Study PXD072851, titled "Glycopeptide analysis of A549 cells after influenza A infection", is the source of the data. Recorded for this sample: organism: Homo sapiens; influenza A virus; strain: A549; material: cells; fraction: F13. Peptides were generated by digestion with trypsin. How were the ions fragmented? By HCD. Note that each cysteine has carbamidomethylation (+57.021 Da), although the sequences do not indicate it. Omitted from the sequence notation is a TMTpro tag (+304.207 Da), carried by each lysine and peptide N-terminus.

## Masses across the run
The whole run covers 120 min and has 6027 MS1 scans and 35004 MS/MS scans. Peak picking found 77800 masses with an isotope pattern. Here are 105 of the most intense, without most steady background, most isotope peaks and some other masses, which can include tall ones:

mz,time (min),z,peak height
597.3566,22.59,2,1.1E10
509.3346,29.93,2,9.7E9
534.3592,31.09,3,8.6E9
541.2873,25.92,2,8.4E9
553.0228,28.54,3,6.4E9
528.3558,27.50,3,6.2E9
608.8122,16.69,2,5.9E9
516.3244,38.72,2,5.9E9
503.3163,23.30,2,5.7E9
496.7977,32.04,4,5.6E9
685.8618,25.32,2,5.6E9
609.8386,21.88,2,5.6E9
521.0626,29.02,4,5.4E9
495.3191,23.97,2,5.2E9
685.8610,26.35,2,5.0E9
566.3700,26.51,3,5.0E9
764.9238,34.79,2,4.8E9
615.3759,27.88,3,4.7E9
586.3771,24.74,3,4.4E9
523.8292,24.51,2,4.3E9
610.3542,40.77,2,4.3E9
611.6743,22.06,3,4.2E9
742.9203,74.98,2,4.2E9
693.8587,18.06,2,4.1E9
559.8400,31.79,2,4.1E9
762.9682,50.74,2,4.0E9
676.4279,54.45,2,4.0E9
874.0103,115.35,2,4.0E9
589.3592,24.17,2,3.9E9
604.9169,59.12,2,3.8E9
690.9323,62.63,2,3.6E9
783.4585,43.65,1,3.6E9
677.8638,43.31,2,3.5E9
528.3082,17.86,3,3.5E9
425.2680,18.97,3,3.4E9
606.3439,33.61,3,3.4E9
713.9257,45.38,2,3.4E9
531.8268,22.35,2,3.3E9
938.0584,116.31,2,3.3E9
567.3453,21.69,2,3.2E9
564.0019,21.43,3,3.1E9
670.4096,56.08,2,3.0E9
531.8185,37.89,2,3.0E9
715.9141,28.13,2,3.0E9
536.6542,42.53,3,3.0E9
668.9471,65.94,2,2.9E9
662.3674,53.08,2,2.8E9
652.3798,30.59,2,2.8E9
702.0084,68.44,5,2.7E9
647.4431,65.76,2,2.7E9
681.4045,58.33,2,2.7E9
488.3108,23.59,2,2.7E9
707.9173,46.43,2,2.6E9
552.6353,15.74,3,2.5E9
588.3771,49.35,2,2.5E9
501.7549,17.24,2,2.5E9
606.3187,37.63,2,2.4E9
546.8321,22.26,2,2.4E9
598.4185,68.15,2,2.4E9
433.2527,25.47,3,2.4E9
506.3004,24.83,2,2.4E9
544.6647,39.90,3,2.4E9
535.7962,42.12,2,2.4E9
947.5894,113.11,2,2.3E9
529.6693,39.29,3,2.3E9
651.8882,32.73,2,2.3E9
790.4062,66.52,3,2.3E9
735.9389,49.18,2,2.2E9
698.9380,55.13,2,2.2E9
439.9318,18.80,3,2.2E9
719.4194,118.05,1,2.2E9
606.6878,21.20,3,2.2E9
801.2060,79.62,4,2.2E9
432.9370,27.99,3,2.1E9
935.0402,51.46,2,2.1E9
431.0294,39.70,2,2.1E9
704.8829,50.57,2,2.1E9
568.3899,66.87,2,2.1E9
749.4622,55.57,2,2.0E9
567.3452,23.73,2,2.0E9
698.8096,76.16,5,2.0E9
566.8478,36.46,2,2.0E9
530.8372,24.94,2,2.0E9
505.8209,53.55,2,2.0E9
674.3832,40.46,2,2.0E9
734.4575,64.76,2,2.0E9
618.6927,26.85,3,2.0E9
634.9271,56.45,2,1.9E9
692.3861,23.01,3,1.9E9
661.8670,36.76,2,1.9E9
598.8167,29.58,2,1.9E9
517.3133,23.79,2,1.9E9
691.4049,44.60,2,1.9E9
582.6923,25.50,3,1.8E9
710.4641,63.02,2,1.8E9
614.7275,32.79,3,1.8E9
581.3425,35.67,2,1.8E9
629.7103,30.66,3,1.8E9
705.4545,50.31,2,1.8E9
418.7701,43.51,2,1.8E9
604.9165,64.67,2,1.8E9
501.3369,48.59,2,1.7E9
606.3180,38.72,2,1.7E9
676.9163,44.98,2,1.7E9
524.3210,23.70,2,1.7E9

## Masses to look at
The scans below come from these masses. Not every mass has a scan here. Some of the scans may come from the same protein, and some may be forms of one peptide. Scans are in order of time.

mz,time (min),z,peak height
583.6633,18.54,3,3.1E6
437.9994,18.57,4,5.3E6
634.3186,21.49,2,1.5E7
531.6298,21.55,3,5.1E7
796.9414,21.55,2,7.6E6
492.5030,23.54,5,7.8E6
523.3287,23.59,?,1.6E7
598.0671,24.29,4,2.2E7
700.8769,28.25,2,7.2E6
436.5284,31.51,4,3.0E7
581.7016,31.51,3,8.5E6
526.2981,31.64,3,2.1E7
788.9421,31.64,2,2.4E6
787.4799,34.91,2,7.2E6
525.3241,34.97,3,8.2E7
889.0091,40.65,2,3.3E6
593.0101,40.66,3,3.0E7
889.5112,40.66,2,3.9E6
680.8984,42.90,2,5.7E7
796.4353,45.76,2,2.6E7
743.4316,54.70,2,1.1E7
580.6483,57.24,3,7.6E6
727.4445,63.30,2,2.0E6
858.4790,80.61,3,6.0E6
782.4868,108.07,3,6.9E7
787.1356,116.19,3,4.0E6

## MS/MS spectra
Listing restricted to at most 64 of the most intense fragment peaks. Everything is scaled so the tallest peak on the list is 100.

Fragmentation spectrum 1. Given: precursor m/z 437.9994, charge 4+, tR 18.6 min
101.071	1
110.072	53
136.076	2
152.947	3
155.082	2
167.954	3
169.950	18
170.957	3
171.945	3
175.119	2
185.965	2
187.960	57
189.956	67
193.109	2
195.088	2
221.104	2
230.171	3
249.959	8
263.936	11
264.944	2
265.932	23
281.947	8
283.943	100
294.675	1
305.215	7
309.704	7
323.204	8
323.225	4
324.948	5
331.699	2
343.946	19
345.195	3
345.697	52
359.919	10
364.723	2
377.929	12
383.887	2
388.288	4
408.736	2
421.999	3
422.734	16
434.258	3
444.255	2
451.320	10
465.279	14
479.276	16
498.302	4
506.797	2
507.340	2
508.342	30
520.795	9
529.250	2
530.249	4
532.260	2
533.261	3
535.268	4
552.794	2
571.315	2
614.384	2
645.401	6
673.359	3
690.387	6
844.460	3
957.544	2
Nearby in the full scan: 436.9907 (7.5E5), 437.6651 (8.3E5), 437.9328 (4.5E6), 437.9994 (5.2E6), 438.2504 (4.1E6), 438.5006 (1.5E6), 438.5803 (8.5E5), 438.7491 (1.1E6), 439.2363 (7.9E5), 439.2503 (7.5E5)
Putative peptide: RGGDPGLM(+15.99)HGK
Confidence: 0.99
Annotated peaks: 110.072 -> H immonium, 305.215 -> cleaved tag, 323.204 -> y3(2+), 345.697 -> b4(2+), 421.999 -> precursor-CH4SO(4+), 422.734 -> b6(2+), 451.320 -> y1, 479.276 -> b7(2+), 508.342 -> y2, 552.794 -> b8(2+), 645.401 -> y3, 673.359 -> b4-NH3, 690.387 -> b4, 844.460 -> b6, 957.544 -> b7

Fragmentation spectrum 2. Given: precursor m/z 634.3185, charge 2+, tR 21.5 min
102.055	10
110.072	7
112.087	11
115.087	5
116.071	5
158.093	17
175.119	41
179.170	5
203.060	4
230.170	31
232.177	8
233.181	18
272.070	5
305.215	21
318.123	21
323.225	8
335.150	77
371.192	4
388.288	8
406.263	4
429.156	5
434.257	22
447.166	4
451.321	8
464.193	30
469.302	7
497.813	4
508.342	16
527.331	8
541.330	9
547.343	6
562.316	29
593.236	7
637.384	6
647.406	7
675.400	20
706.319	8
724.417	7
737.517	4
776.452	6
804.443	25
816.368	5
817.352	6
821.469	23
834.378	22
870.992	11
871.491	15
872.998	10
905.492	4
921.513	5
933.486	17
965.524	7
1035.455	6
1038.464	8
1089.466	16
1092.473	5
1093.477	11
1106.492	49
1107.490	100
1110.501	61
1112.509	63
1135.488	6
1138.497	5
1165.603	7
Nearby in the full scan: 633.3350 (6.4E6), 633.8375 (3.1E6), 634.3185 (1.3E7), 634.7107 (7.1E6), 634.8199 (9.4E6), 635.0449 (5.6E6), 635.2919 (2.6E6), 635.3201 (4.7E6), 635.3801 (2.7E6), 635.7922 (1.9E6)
Putative peptide: EQLEECR
Confidence: 0.99
Annotated peaks: 102.055 -> E immonium, 112.087 -> R-NH3 immonium, 158.093 -> y1-NH3, 175.119 -> y1, 305.215 -> cleaved tag, 318.123 -> y2-NH3, 335.150 -> y2, 371.192 -> int. QLE, 406.263 -> a1, 434.257 -> b1, 447.166 -> y3-NH3, 464.193 -> y3, 562.316 -> b2, 593.236 -> y4, 647.406 -> a3, 675.400 -> b3, 706.319 -> y5, 776.452 -> a4, 804.443 -> b4, 816.368 -> y6-H2O, 817.352 -> y6-NH3, 834.378 -> y6, 905.492 -> a5, 933.486 -> b5

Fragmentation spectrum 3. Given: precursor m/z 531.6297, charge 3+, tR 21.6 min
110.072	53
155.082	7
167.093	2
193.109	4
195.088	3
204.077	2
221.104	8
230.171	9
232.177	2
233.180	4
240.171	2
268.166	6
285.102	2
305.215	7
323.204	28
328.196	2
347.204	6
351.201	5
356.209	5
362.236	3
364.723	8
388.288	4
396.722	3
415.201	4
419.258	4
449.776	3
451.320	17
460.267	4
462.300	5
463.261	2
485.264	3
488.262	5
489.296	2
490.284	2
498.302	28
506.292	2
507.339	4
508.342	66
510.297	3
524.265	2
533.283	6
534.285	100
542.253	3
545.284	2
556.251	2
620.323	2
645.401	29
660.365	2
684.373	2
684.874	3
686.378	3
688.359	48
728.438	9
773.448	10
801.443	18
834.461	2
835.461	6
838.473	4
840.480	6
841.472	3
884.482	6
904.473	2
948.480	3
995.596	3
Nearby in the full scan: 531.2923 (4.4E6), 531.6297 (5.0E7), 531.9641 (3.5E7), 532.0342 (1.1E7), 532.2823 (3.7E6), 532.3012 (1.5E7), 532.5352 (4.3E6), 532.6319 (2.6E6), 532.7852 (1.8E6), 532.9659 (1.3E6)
Against scan 1, the neutral mass is about 156.10 Da lighter. The peaks in common include scan 1's y1, y2, y3 and y3(2+). Shifted by that mass: scan 1's b4 to 534.285 (b3 here), b6 to 688.359 (b5 here), b7 to 801.443 (b6 here).
Putative peptide: GGDPGLM(+15.99)HGK
Confidence: 0.99
Annotated peaks: 110.072 -> H immonium, 155.082 -> int. PG, 167.093 -> int. HG-CO, 195.088 -> int. HG, 268.166 -> int. PGL, 285.102 -> int. M(+15.99)H, 305.215 -> cleaved tag, 323.204 -> y3(2+), 362.236 -> b1, 364.723 -> y4-CH4SO(2+), 396.722 -> y4(2+), 415.201 -> int. PGLM(+15.99), 419.258 -> b2, 451.320 -> y1, 506.292 -> a3, 508.342 -> y2, 510.297 -> precursor-CH4SO(3+), 534.285 -> b3, 645.401 -> y3, 660.365 -> a5, 688.359 -> b5, 728.438 -> y4-CH4SO, 773.448 -> a6, 801.443 -> b6, 884.482 -> b7-CH4SO, 948.480 -> b7, 995.596 -> y7-CH4SO

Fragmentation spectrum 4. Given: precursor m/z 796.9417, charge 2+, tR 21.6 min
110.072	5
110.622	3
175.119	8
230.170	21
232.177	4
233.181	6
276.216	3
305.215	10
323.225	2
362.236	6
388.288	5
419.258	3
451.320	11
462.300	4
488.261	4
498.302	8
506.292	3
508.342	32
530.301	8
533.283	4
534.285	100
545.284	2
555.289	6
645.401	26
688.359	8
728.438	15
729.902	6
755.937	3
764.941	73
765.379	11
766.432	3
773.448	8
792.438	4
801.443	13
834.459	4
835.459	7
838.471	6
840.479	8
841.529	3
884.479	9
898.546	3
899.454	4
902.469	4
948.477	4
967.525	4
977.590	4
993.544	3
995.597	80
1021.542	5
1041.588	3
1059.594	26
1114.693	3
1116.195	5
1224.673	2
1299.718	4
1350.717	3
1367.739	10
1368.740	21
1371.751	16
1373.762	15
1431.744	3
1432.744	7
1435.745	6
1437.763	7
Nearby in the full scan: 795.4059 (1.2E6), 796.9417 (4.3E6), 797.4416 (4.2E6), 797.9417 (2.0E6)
Same neutral mass as scan 3, at another charge and at about the same time. The peaks in common include that scan's b2, b3, b5, b6, b7, y1, y2 and y3.
Putative peptide: GGDPGLM(+15.99)HGK
Confidence: 0.99
Annotated peaks: 110.072 -> H immonium, 305.215 -> cleaved tag, 362.236 -> b1, 419.258 -> b2, 451.320 -> y1, 498.302 -> y7-CH4SO(2+), 506.292 -> a3, 508.342 -> y2, 530.301 -> y7(2+), 534.285 -> b3, 645.401 -> y3, 688.359 -> b5, 728.438 -> y4-CH4SO, 764.941 -> precursor-CH4SO(2+), 773.448 -> a6, 792.438 -> y4, 801.443 -> b6, 884.479 -> b7-CH4SO, 898.546 -> y6-CH4SO, 948.477 -> b7, 995.597 -> y7-CH4SO, 1021.542 -> b8-CH4SO, 1059.594 -> y7

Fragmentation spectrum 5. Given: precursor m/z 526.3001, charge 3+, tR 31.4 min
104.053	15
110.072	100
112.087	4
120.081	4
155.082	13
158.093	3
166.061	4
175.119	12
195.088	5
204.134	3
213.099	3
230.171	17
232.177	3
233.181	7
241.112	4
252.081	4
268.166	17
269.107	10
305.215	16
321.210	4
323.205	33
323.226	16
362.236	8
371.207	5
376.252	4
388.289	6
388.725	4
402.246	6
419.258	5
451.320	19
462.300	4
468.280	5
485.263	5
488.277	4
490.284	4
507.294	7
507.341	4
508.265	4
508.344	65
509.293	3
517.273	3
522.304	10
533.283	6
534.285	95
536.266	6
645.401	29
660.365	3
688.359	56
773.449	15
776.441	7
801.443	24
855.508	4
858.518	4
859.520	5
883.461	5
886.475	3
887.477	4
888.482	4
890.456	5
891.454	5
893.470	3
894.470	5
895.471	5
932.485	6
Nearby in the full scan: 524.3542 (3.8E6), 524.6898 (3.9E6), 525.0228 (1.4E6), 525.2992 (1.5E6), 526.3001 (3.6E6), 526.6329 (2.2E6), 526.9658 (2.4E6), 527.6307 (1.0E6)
Relative to scan 3, this peptide measures about 15.99 Da lighter. Recurring here: scan 3's b2, b3, b5, b6, y1, y2, y3 and y3(2+). Shifted by that mass, divided by the ion's charge: scan 3's b7 to 932.485, y4(2+) to 388.725.
Putative peptide: GGDPGLMHGK
Confidence: 0.99
Annotated peaks: 104.053 -> M immonium, 110.072 -> H immonium, 155.082 -> int. PG, 195.088 -> int. HG, 241.112 -> int. MH-CO, 268.166 -> int. PGL, 269.107 -> int. MH, 305.215 -> cleaved tag, 323.205 -> y3(2+), 362.236 -> b1, 388.725 -> y4(2+), 419.258 -> b2, 451.320 -> y1, 508.344 -> y2, 522.304 -> y7(2+), 534.285 -> b3, 536.266 -> int. PGLMH, 645.401 -> y3, 660.365 -> a5, 688.359 -> b5, 773.449 -> a6, 776.441 -> y4, 801.443 -> b6, 932.485 -> b7

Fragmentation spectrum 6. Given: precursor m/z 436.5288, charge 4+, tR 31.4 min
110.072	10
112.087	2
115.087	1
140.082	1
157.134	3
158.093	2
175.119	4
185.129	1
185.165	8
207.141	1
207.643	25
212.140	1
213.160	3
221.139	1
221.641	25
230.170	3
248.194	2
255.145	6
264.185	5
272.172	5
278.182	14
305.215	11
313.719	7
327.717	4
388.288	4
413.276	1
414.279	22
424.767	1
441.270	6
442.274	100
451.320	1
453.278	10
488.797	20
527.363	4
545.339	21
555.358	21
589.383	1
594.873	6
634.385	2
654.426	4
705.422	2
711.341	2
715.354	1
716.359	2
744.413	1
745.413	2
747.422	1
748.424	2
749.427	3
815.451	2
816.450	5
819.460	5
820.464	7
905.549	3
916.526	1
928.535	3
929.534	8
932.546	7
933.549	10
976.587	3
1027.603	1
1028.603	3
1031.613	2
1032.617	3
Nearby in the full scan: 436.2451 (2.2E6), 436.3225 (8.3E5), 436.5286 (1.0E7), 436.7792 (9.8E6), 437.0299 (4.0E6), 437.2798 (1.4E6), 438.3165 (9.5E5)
Putative peptide: HLVLAGGSKPR
Confidence: 0.99
Annotated peaks: 110.072 -> H immonium, 112.087 -> R-NH3 immonium, 157.134 -> int. LA-CO, 158.093 -> y1-NH3, 175.119 -> y1, 185.129 -> int. LA, 185.165 -> int. LV-CO, 213.160 -> int. LV, 221.641 -> b1(2+), 255.145 -> y2-NH3, 272.172 -> y2, 278.182 -> b2(2+), 305.215 -> cleaved tag, 327.717 -> b3(2+), 414.279 -> a1, 424.767 -> y5(2+), 442.274 -> b1, 453.278 -> y6(2+), 488.797 -> y7(2+), 527.363 -> a2, 545.339 -> y8(2+), 555.358 -> b2, 594.873 -> y9(2+), 634.385 -> int. GGSK, 654.426 -> b3, 905.549 -> y6, 976.587 -> y7

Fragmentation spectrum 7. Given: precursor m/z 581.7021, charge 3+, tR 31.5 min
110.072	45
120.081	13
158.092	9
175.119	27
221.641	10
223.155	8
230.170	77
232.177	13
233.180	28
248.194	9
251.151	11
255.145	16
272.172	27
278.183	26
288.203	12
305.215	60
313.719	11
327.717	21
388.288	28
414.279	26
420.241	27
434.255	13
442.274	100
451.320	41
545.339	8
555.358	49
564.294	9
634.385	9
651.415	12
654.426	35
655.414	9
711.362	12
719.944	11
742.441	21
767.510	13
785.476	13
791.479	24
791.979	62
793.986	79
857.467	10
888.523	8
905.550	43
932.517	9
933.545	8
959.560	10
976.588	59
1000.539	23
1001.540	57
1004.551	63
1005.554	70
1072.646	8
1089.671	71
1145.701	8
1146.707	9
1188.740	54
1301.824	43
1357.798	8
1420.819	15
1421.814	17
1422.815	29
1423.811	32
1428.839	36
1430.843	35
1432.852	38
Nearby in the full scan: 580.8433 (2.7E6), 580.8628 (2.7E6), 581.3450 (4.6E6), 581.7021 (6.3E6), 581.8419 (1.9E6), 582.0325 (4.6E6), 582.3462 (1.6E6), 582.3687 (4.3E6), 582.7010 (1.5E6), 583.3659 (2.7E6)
The same neutral mass as scan 6, in a different charge state and at about the same time. Recurring here: that scan's b2(2+), b3, b3(2+), y1, y2, y6, y7 and y8(2+).
Putative peptide: HLVLAGGSKPR
Confidence: 0.99
Annotated peaks: 110.072 -> H immonium, 158.092 -> y1-NH3, 175.119 -> y1, 221.641 -> b1(2+), 255.145 -> y2-NH3, 272.172 -> y2, 278.183 -> b2(2+), 305.215 -> cleaved tag, 327.717 -> b3(2+), 414.279 -> a1, 442.274 -> b1, 545.339 -> y8(2+), 555.358 -> b2, 634.385 -> int. GGSK, 651.415 -> y10(2+), 654.426 -> b3, 767.510 -> b4, 888.523 -> y6-NH3, 905.550 -> y6, 959.560 -> y7-NH3, 976.588 -> y7, 1072.646 -> y8-NH3, 1089.671 -> y8, 1188.740 -> y9, 1301.824 -> y10

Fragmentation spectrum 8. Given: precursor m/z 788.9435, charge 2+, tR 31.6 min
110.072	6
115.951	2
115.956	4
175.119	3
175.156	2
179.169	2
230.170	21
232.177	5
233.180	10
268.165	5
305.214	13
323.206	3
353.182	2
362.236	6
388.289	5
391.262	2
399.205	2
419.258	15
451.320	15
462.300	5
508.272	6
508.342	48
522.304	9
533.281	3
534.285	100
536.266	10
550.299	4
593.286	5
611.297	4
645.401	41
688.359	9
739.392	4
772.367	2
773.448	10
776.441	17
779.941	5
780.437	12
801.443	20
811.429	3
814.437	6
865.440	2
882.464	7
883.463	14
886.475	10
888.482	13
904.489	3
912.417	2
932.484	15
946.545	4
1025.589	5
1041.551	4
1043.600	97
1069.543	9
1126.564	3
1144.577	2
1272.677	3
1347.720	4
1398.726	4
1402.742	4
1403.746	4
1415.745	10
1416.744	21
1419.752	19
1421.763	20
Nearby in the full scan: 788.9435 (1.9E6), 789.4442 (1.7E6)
Same neutral mass as scan 5, in a different charge state and at about the same time. Shared peaks include scan 5's b5, b6, b7, y1, y2, y3, y4 and y7(2+).
Putative peptide: GGDPGLMHGK
Confidence: 0.99
Annotated peaks: 110.072 -> H immonium, 268.165 -> int. PGL, 305.214 -> cleaved tag, 362.236 -> b1, 391.262 -> a2, 399.205 -> int. PGLM, 419.258 -> b2, 451.320 -> y1, 508.342 -> y2, 522.304 -> y7(2+), 534.285 -> b3, 536.266 -> int. PGLMH, 593.286 -> int. PGLMHG, 645.401 -> y3, 688.359 -> b5, 773.448 -> a6, 776.441 -> y4, 779.941 -> precursor-H2O(2+), 780.437 -> precursor-NH3(2+), 801.443 -> b6, 904.489 -> a7, 932.484 -> b7, 946.545 -> y6, 1041.551 -> a8, 1043.600 -> y7, 1069.543 -> b8, 1126.564 -> b9

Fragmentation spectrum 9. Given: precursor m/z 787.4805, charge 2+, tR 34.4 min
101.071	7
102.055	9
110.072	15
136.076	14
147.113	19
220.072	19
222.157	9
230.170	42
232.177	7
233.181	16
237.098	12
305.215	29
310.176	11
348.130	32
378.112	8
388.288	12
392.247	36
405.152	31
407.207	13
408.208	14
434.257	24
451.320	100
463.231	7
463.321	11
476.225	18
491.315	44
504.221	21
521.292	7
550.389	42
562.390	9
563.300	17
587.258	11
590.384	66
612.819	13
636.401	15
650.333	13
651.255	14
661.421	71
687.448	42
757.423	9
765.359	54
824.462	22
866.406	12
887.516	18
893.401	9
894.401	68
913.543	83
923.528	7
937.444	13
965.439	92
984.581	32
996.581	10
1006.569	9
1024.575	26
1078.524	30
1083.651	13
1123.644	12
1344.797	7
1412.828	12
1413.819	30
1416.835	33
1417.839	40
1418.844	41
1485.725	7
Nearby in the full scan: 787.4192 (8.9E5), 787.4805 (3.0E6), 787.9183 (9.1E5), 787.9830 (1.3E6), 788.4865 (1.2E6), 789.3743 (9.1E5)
Putative peptide: SVVAPEHVK
Confidence: 0.99
Annotated peaks: 102.055 -> E immonium, 110.072 -> H immonium, 305.215 -> cleaved tag, 392.247 -> b1, 451.320 -> y1, 463.231 -> int. PEHV, 463.321 -> a2, 491.315 -> b2, 550.389 -> y2, 562.390 -> a3, 590.384 -> b3, 661.421 -> b4, 687.448 -> y3, 887.516 -> b6, 913.543 -> y5, 984.581 -> y6, 996.581 -> a7, 1006.569 -> b7-H2O, 1024.575 -> b7, 1083.651 -> y7, 1123.644 -> b8

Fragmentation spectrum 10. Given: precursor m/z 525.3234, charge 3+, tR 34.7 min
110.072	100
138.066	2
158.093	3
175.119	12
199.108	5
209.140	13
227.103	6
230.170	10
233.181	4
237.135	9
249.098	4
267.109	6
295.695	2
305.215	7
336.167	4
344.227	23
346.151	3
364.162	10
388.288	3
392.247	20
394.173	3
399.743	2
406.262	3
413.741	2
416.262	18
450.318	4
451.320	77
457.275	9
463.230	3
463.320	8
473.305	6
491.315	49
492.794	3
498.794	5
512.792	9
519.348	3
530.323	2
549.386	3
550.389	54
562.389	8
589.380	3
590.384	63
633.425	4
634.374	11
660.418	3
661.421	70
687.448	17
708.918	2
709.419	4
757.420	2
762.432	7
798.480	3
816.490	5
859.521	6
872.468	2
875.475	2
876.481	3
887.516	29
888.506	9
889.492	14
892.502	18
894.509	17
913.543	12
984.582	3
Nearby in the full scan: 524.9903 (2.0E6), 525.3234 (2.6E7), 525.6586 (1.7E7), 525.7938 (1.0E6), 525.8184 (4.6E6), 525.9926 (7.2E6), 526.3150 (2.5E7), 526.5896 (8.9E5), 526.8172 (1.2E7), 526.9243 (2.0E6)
The same neutral mass as scan 9, in a different charge state and at about the same time. Shared peaks include scan 9's b3, b4, b6, y1, y2, y3, y5 and y6.
Putative peptide: SVVAPEHVK
Confidence: 0.99
Annotated peaks: 110.072 -> H immonium, 199.108 -> int. PE-CO, 209.140 -> int. HV-CO, 227.103 -> int. PE, 237.135 -> int. HV, 249.098 -> int. EH-H2O, 267.109 -> int. EH, 305.215 -> cleaved tag, 344.227 -> y3(2+), 346.151 -> int. PEH-H2O, 364.162 -> int. PEH, 392.247 -> b1, 399.743 -> y4-H2O(2+), 451.320 -> y1, 457.275 -> y5(2+), 463.230 -> int. PEHV, 463.320 -> a2, 473.305 -> b2-H2O, 491.315 -> b2, 492.794 -> y6(2+), 512.792 -> b7(2+), 550.389 -> y2, 562.389 -> a3, 590.384 -> b3, 633.425 -> a4, 661.421 -> b4, 687.448 -> y3, 798.480 -> y4-H2O, 816.490 -> y4, 859.521 -> a6, 887.516 -> b6, 913.543 -> y5, 984.582 -> y6

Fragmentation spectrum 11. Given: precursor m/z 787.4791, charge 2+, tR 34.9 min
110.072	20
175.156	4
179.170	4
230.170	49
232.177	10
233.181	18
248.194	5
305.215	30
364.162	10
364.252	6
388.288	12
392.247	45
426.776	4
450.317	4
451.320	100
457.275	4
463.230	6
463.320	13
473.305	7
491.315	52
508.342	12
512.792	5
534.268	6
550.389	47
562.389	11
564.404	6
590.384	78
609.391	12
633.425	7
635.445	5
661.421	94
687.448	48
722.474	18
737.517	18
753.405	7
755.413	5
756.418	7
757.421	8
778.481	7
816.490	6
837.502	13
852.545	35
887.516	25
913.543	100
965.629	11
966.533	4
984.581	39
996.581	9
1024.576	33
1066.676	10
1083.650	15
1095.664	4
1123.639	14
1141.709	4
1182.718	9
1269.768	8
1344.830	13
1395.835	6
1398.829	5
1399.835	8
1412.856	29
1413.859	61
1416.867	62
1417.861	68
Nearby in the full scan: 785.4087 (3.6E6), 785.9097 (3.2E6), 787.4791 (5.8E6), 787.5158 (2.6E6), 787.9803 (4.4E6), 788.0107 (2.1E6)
The same precursor as scan 9. Shared peaks include scan 9's b7, b8, y1, y2, y3, y5, y6 and y7.
Putative peptide: SVVAPEHVK
Confidence: 0.99
Annotated peaks: 110.072 -> H immonium, 305.215 -> cleaved tag, 364.162 -> int. PEH, 364.252 -> a1, 392.247 -> b1, 451.320 -> y1, 457.275 -> y5(2+), 463.230 -> int. PEHV, 463.320 -> a2, 473.305 -> b2-H2O, 491.315 -> b2, 512.792 -> b7(2+), 550.389 -> y2, 562.389 -> a3, 590.384 -> b3, 633.425 -> a4, 661.421 -> b4, 687.448 -> y3, 778.481 -> precursor-H2O(2+), 816.490 -> y4, 887.516 -> b6, 913.543 -> y5, 984.581 -> y6, 996.581 -> a7, 1024.576 -> b7, 1083.650 -> y7, 1123.639 -> b8, 1182.718 -> y8

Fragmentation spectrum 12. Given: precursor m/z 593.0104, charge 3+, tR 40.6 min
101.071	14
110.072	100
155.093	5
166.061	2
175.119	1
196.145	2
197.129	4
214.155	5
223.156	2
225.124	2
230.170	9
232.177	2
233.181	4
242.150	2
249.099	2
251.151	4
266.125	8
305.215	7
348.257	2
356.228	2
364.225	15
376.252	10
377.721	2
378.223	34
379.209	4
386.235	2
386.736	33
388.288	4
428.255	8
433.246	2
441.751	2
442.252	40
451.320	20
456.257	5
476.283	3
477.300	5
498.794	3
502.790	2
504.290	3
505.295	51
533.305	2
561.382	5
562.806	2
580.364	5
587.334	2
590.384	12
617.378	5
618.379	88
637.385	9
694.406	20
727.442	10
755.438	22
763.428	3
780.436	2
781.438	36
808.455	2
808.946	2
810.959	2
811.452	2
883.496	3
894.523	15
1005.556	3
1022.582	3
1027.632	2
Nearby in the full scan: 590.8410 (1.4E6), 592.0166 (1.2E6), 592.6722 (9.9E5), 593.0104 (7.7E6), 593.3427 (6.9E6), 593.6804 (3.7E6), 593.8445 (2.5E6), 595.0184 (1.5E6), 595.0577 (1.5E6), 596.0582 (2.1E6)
Putative peptide: AELHQLSGGEK
Confidence: 0.99
Annotated peaks: 101.071 -> Q immonium, 110.072 -> H immonium, 214.155 -> int. QL-CO, 223.156 -> int. LH-CO, 242.150 -> int. QL, 251.151 -> int. LH, 266.125 -> int. HQ, 305.215 -> cleaved tag, 348.257 -> a1, 376.252 -> b1, 378.223 -> b4(2+), 379.209 -> int. LHQ, 433.246 -> b5-H2O(2+), 442.252 -> b5(2+), 451.320 -> y1, 477.300 -> a2, 498.794 -> b6(2+), 502.790 -> y7-H2O(2+), 505.295 -> b2, 533.305 -> b7-H2O(2+), 580.364 -> y2, 587.334 -> precursor-NH3(3+), 590.384 -> a3, 618.379 -> b3, 637.385 -> y3, 694.406 -> y4, 727.442 -> a4, 755.438 -> b4, 763.428 -> y5-H2O, 781.438 -> y5, 883.496 -> b5, 894.523 -> y6, 1005.556 -> y7-NH3, 1022.582 -> y7

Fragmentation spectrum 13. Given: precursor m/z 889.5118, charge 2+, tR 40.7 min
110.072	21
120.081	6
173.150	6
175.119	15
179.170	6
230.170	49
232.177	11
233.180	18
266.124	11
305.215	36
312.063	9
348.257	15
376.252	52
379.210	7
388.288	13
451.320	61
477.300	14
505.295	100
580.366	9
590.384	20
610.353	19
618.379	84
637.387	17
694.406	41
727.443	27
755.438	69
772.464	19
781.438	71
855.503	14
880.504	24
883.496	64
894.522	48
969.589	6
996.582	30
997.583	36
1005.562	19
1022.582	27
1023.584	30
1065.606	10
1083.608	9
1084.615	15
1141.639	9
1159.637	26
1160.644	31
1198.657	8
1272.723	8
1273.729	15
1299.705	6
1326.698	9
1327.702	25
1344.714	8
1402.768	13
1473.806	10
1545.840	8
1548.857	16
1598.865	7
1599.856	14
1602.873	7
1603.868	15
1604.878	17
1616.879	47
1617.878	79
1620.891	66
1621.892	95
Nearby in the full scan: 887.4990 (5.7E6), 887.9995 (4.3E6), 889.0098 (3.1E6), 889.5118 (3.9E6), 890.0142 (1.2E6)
Putative peptide: AELHQLSGGEK as its M+1 isotope
Confidence: 0.99
Annotated peaks: 110.072 -> H immonium, 266.124 -> int. HQ, 305.215 -> cleaved tag, 348.257 -> a1, 376.252 -> b1, 379.210 -> int. LHQ, 451.320 -> y1, 477.300 -> a2, 505.295 -> b2, 580.366 -> y2, 590.384 -> a3, 618.379 -> b3, 637.387 -> y3, 694.406 -> y4, 727.443 -> a4, 755.438 -> b4, 781.438 -> y5, 855.503 -> a5, 880.504 -> precursor-NH3(2+), 883.496 -> b5, 894.522 -> y6, 996.582 -> b6, 997.583 -> b6 13C, 1005.562 -> y7-NH3, 1022.582 -> y7, 1023.584 -> y7 13C, 1065.606 -> b7-H2O, 1083.608 -> b7, 1084.615 -> b7 13C, 1141.639 -> y8-H2O, 1159.637 -> y8, 1160.644 -> y8 13C, 1272.723 -> y9, 1273.729 -> y9 13C, 1326.698 -> b10, 1327.702 -> b10 13C

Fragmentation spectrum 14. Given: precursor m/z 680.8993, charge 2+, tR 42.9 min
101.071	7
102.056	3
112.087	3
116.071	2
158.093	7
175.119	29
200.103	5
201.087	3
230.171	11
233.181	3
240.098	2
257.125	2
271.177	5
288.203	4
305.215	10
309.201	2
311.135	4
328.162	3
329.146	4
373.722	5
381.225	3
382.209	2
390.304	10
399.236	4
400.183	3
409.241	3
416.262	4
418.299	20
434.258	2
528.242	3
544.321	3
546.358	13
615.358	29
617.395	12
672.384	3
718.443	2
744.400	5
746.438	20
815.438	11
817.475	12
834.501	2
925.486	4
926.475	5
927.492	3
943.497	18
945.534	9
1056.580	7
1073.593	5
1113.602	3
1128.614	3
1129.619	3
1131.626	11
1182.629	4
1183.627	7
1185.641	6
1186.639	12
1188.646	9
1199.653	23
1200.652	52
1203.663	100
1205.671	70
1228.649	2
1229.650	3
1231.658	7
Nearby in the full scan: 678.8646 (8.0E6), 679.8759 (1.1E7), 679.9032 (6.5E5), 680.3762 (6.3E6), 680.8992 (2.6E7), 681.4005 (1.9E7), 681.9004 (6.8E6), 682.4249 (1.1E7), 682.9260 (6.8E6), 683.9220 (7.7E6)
Putative peptide: LQAEAQQLR
Confidence: 0.99
Annotated peaks: 101.071 -> Q immonium, 102.056 -> E immonium, 112.087 -> R-NH3 immonium, 158.093 -> y1-NH3, 175.119 -> y1, 271.177 -> y2-NH3, 288.203 -> y2, 305.215 -> cleaved tag, 311.135 -> int. QAE-H2O, 328.162 -> int. AQQ, 329.146 -> int. QAE, 390.304 -> a1, 399.236 -> y3-NH3, 400.183 -> int. QAEA, 416.262 -> y3, 418.299 -> b1, 544.321 -> y4, 546.358 -> b2, 615.358 -> y5, 617.395 -> b3, 672.384 -> precursor-NH3(2+), 718.443 -> a4, 744.400 -> y6, 746.438 -> b4, 815.438 -> y7, 817.475 -> b5, 925.486 -> y8-H2O, 926.475 -> y8-NH3, 943.497 -> y8, 945.534 -> b6, 1073.593 -> b7

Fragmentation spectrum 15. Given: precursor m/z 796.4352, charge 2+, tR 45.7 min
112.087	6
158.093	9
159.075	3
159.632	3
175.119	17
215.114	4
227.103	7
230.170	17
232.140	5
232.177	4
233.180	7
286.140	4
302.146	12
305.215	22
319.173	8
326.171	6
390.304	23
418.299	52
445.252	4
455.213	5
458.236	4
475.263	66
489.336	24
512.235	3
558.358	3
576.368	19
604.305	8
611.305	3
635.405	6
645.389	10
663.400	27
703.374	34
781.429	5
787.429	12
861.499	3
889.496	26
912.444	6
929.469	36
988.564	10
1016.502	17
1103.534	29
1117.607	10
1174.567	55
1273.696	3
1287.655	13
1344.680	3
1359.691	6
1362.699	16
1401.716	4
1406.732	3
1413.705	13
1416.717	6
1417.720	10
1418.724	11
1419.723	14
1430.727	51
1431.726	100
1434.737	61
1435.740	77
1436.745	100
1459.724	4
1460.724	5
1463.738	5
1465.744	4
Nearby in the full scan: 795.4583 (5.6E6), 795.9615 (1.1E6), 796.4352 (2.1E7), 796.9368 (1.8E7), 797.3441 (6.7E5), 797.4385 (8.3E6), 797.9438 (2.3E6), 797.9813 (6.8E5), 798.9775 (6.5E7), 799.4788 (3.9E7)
Putative peptide: LASSPEVEGVSGR
Confidence: 0.99
Annotated peaks: 112.087 -> R-NH3 immonium, 158.093 -> y1-NH3, 159.075 -> int. AS, 175.119 -> y1, 215.114 -> y2-NH3, 227.103 -> int. PE, 232.140 -> y2, 286.140 -> int. VEG, 302.146 -> y3-NH3, 305.215 -> cleaved tag, 319.173 -> y3, 326.171 -> int. PEV, 390.304 -> a1, 418.299 -> b1, 455.213 -> int. PEVE, 458.236 -> y5-NH3, 475.263 -> y5, 489.336 -> b2, 512.235 -> int. PEVEG, 558.358 -> b3-H2O, 576.368 -> b3, 604.305 -> y6, 611.305 -> int. PEVEGV, 635.405 -> a4, 645.389 -> b4-H2O, 663.400 -> b4, 703.374 -> y7, 787.429 -> precursor-H2O(2+), 861.499 -> a6, 889.496 -> b6, 912.444 -> y9-NH3, 929.469 -> y9, 988.564 -> b7, 1016.502 -> y10, 1103.534 -> y11, 1117.607 -> b8, 1174.567 -> y12, 1273.696 -> b10

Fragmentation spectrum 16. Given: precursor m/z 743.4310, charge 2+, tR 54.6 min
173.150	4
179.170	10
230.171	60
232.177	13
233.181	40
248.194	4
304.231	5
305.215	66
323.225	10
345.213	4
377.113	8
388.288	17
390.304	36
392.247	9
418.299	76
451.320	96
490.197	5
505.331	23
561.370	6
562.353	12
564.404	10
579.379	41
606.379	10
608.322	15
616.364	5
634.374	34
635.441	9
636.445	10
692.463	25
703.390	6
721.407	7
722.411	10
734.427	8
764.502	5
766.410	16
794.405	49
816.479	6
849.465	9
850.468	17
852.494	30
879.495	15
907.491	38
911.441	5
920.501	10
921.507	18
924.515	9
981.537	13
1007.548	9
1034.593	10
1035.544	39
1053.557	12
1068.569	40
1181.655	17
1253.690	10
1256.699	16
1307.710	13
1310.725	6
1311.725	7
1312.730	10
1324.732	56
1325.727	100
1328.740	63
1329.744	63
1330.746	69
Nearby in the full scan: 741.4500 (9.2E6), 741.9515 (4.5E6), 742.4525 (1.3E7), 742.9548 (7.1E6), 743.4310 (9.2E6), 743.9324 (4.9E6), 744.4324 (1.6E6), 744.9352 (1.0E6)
Putative peptide: LSECLQK
Confidence: 0.99
Annotated peaks: 305.215 -> cleaved tag, 377.113 -> int. SEC, 390.304 -> a1, 418.299 -> b1, 451.320 -> y1, 490.197 -> int. SECL, 505.331 -> b2, 561.370 -> y2-H2O, 562.353 -> y2-NH3, 579.379 -> y2, 606.379 -> a3, 616.364 -> b3-H2O, 634.374 -> b3, 692.463 -> y3, 734.427 -> precursor-H2O(2+), 766.410 -> a4, 794.405 -> b4, 852.494 -> y4, 879.495 -> a5, 907.491 -> b5, 981.537 -> y5, 1007.548 -> a6, 1035.544 -> b6, 1068.569 -> y6
Probable co-eluting peptide: SSELQAIK (2+, m/z 742.45): 564.404 -> y2, 608.322 -> b3, 635.441 -> y3, 721.407 -> b4, 849.465 -> b5, 920.501 -> b6

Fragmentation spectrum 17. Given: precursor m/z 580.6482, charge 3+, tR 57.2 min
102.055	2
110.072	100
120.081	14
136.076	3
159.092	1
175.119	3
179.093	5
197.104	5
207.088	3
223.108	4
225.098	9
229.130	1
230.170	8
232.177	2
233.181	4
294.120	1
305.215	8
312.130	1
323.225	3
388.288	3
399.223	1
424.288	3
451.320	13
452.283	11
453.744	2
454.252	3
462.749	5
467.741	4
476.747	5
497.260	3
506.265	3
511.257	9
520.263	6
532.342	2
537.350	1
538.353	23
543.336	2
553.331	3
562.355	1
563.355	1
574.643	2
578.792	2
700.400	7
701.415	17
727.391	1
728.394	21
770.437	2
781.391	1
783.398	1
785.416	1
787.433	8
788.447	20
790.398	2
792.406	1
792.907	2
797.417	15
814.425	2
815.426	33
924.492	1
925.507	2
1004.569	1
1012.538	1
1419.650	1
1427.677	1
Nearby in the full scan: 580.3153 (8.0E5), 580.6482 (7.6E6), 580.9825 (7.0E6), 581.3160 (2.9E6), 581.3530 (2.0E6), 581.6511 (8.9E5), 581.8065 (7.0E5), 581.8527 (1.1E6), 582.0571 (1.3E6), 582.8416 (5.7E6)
Putative peptide: FEFSHSYSK
Confidence: 0.99
Annotated peaks: 102.055 -> E immonium, 110.072 -> H immonium, 120.081 -> F immonium, 136.076 -> Y immonium, 197.104 -> int. SH-CO, 207.088 -> int. SH-H2O, 225.098 -> int. SH, 294.120 -> int. SHS-H2O, 305.215 -> cleaved tag, 312.130 -> int. SHS, 424.288 -> a1, 451.320 -> y1, 452.283 -> b1, 454.252 -> y5-H2O(2+), 467.741 -> b5-H2O(2+), 476.747 -> b5(2+), 511.257 -> b6-H2O(2+), 520.263 -> b6(2+), 538.353 -> y2, 553.331 -> a2, 574.643 -> precursor-H2O(3+), 700.400 -> a3, 701.415 -> y3, 728.394 -> b3, 770.437 -> y4-H2O, 787.433 -> a4, 788.447 -> y4, 797.417 -> b4-H2O, 815.426 -> b4, 925.507 -> y5, 1012.538 -> y6

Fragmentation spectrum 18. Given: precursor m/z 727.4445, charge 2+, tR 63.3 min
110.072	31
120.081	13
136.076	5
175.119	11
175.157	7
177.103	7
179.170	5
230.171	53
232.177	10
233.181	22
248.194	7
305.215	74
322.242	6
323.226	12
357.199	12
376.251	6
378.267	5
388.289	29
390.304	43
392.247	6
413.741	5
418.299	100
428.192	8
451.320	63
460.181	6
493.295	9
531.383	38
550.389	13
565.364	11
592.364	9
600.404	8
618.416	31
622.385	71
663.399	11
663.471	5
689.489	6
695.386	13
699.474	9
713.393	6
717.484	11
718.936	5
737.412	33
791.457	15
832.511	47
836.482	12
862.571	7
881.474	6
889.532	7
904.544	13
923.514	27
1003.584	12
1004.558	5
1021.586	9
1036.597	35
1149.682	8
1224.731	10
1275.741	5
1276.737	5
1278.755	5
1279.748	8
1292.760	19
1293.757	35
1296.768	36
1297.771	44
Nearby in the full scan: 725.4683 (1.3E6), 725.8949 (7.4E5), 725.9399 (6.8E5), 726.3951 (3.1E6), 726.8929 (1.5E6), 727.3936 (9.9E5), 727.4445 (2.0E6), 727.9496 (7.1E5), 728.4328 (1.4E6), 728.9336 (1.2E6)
Putative peptide: ILSVDGNK
Confidence: 0.90
Annotated peaks: 305.215 -> cleaved tag, 390.304 -> a1, 418.299 -> b1, 451.320 -> y1, 531.383 -> b2, 565.364 -> y2, 600.404 -> b3-H2O, 618.416 -> b3, 622.385 -> y3, 689.489 -> a4, 699.474 -> b4-H2O, 717.484 -> b4, 718.936 -> precursor-NH3(2+), 737.412 -> y4, 832.511 -> b5, 836.482 -> y5, 889.532 -> b6, 923.514 -> y6, 1003.584 -> b7, 1036.597 -> y7
Probable co-eluting peptide: STVAQLVK (2+, m/z 727.47): 493.295 -> b2, 550.389 -> y2, 592.364 -> b3, 663.399 -> b4, 663.471 -> y3, 791.457 -> b5, 862.571 -> y5, 904.544 -> b6

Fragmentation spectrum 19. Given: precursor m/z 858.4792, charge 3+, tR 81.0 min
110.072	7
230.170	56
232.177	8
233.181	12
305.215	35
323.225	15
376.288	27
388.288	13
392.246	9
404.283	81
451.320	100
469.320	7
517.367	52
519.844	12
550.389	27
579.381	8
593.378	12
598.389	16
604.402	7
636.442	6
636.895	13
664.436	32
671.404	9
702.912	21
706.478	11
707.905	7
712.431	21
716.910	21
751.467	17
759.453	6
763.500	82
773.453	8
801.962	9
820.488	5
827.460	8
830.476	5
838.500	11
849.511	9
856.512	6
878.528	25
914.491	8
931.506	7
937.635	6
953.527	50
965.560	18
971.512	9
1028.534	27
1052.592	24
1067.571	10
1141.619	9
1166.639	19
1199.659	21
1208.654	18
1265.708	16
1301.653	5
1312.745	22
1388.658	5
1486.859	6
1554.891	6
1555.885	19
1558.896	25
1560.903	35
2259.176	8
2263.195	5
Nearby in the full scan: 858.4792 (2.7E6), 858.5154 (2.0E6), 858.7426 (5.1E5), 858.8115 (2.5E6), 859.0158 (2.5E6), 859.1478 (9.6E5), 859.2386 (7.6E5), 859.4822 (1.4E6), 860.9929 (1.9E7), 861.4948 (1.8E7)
Putative peptide: SKLTFSCLGGSDNFK
Confidence: 0.99
Annotated peaks: 305.215 -> cleaved tag, 392.246 -> b1, 451.320 -> y1, 469.320 -> b3(2+), 519.844 -> b4(2+), 593.378 -> b5(2+), 598.389 -> y2, 636.895 -> b6(2+), 707.905 -> b7-H2O(2+), 712.431 -> y3, 716.910 -> b7(2+), 773.453 -> b8(2+), 801.962 -> b9(2+), 827.460 -> y4, 830.476 -> b10(2+), 914.491 -> y5, 931.506 -> b12(2+), 937.635 -> b3, 971.512 -> y6, 1028.534 -> y7, 1141.619 -> y8, 1301.653 -> y9

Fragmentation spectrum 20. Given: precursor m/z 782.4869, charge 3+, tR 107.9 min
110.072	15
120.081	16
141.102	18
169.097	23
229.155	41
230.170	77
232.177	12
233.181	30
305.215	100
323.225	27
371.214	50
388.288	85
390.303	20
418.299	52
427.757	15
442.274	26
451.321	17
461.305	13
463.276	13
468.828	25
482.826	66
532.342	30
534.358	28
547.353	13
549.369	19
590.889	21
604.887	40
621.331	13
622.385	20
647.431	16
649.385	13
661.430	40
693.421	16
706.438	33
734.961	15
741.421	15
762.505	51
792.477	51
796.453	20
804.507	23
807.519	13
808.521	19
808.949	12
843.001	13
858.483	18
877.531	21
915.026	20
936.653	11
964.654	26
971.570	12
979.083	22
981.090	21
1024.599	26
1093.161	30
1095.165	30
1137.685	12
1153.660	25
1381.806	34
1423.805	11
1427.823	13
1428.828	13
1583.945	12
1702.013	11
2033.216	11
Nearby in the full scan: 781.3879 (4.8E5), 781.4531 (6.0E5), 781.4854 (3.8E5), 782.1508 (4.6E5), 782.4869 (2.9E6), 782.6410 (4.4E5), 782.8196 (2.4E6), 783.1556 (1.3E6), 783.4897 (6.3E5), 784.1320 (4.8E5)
Putative peptide: LNKPFLFDTKPL
Confidence: 0.99
Annotated peaks: 120.081 -> F immonium, 229.155 -> y2, 305.215 -> cleaved tag, 390.303 -> a1, 418.299 -> b1, 482.826 -> b3(2+), 532.342 -> b2, 604.887 -> b5(2+), 649.385 -> int. DTK, 661.430 -> b6(2+), 734.961 -> b7(2+), 762.505 -> y4, 792.477 -> b8(2+), 796.453 -> int. FDTK, 843.001 -> b9(2+), 877.531 -> y5, 936.653 -> a3, 1024.599 -> y6, 1137.685 -> y7, 1381.806 -> y9, 1583.945 -> b8

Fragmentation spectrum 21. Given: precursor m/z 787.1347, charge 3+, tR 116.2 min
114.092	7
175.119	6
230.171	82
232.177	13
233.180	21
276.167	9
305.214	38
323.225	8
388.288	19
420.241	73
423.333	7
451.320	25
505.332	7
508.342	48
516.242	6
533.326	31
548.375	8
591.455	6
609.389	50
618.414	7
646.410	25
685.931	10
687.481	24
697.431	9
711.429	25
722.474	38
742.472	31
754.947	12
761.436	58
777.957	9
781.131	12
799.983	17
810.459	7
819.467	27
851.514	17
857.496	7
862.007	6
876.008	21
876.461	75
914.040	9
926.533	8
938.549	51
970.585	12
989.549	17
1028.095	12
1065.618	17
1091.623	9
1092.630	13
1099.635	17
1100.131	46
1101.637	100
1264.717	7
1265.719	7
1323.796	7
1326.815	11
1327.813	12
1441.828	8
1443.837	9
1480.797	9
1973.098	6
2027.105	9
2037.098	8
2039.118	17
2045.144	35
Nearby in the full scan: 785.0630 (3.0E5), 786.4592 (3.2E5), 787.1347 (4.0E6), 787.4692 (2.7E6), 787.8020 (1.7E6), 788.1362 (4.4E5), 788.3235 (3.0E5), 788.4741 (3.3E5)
Putative peptide: DLLDDLKSELTGK
Confidence: 0.99
Annotated peaks: 305.214 -> cleaved tag, 420.241 -> b1, 451.320 -> y1, 505.332 -> a2, 508.342 -> y2, 533.326 -> b2, 609.389 -> y3, 618.414 -> a3, 646.410 -> b3, 685.931 -> y7(2+), 711.429 -> b7(2+), 722.474 -> y4, 742.472 -> y8(2+), 754.947 -> b8(2+), 761.436 -> b4, 781.131 -> precursor-H2O(3+), 799.983 -> y9(2+), 810.459 -> b9-H2O(2+), 819.467 -> b9(2+), 851.514 -> y5, 857.496 -> y10(2+), 876.008 -> b10(2+), 876.461 -> b5, 914.040 -> y11(2+), 926.533 -> b11(2+), 938.549 -> y6, 970.585 -> y12(2+), 989.549 -> b6

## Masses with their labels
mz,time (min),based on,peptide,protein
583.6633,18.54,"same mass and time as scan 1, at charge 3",RGGDPGLM(+15.99)HGK,RDH14
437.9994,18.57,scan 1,RGGDPGLM(+15.99)HGK,RDH14
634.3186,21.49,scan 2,EQLEECR,EXOC5
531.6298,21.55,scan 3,GGDPGLM(+15.99)HGK,RDH14
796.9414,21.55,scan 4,GGDPGLM(+15.99)HGK,RDH14
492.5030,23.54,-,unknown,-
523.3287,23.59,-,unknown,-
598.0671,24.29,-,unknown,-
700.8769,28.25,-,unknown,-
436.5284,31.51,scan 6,HLVLAGGSKPR,SUPT5H
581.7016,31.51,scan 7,HLVLAGGSKPR,SUPT5H
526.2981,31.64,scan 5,GGDPGLMHGK,RDH14
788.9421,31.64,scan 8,GGDPGLMHGK,RDH14
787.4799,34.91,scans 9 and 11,SVVAPEHVK,SUPT5H
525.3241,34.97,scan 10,SVVAPEHVK,SUPT5H
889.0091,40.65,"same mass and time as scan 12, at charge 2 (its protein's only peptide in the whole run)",AELHQLSGGEK,ABCG2 (rests on one peptide)
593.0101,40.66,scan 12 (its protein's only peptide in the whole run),AELHQLSGGEK,ABCG2 (rests on one peptide)
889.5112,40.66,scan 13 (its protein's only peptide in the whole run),AELHQLSGGEK as its M+1 isotope,ABCG2 (rests on one peptide)
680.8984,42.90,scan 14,LQAEAQQLR,CDC37
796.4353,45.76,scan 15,LASSPEVEGVSGR,RDH14
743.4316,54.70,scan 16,LSECLQK,EXOC5
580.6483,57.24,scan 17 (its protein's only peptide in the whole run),FEFSHSYSK,GLCE (rests on one peptide)
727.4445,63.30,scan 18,ILSVDGNK,SUPT5H
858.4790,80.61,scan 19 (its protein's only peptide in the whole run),SKLTFSCLGGSDNFK,PTGES3 (rests on one peptide)
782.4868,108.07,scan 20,LNKPFLFDTKPL,CANX
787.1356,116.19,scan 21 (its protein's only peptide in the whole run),DLLDDLKSELTGK,ANXA5 (rests on one peptide)

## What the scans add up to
- Scans 1, 3, 4, 5, 8 and 15: 3 peptides of Retinol dehydrogenase 14 (RDH14, Q9HBH5). These scans cover residues 34-44 and 289-301 of its 336 residues.
- Scans 2 and 16: 2 peptides of Exocyst complex component 5 (EXOC5, O00471). These scans cover residues 290-296 and 514-520 of its 708 residues.
- Scans 6, 7, 9, 10, 11 and 18: 3 peptides of Transcription elongation factor SPT5 (SUPT5H, O00267). These scans cover residues 214-222, 440-447 and 642-652 of its 1087 residues.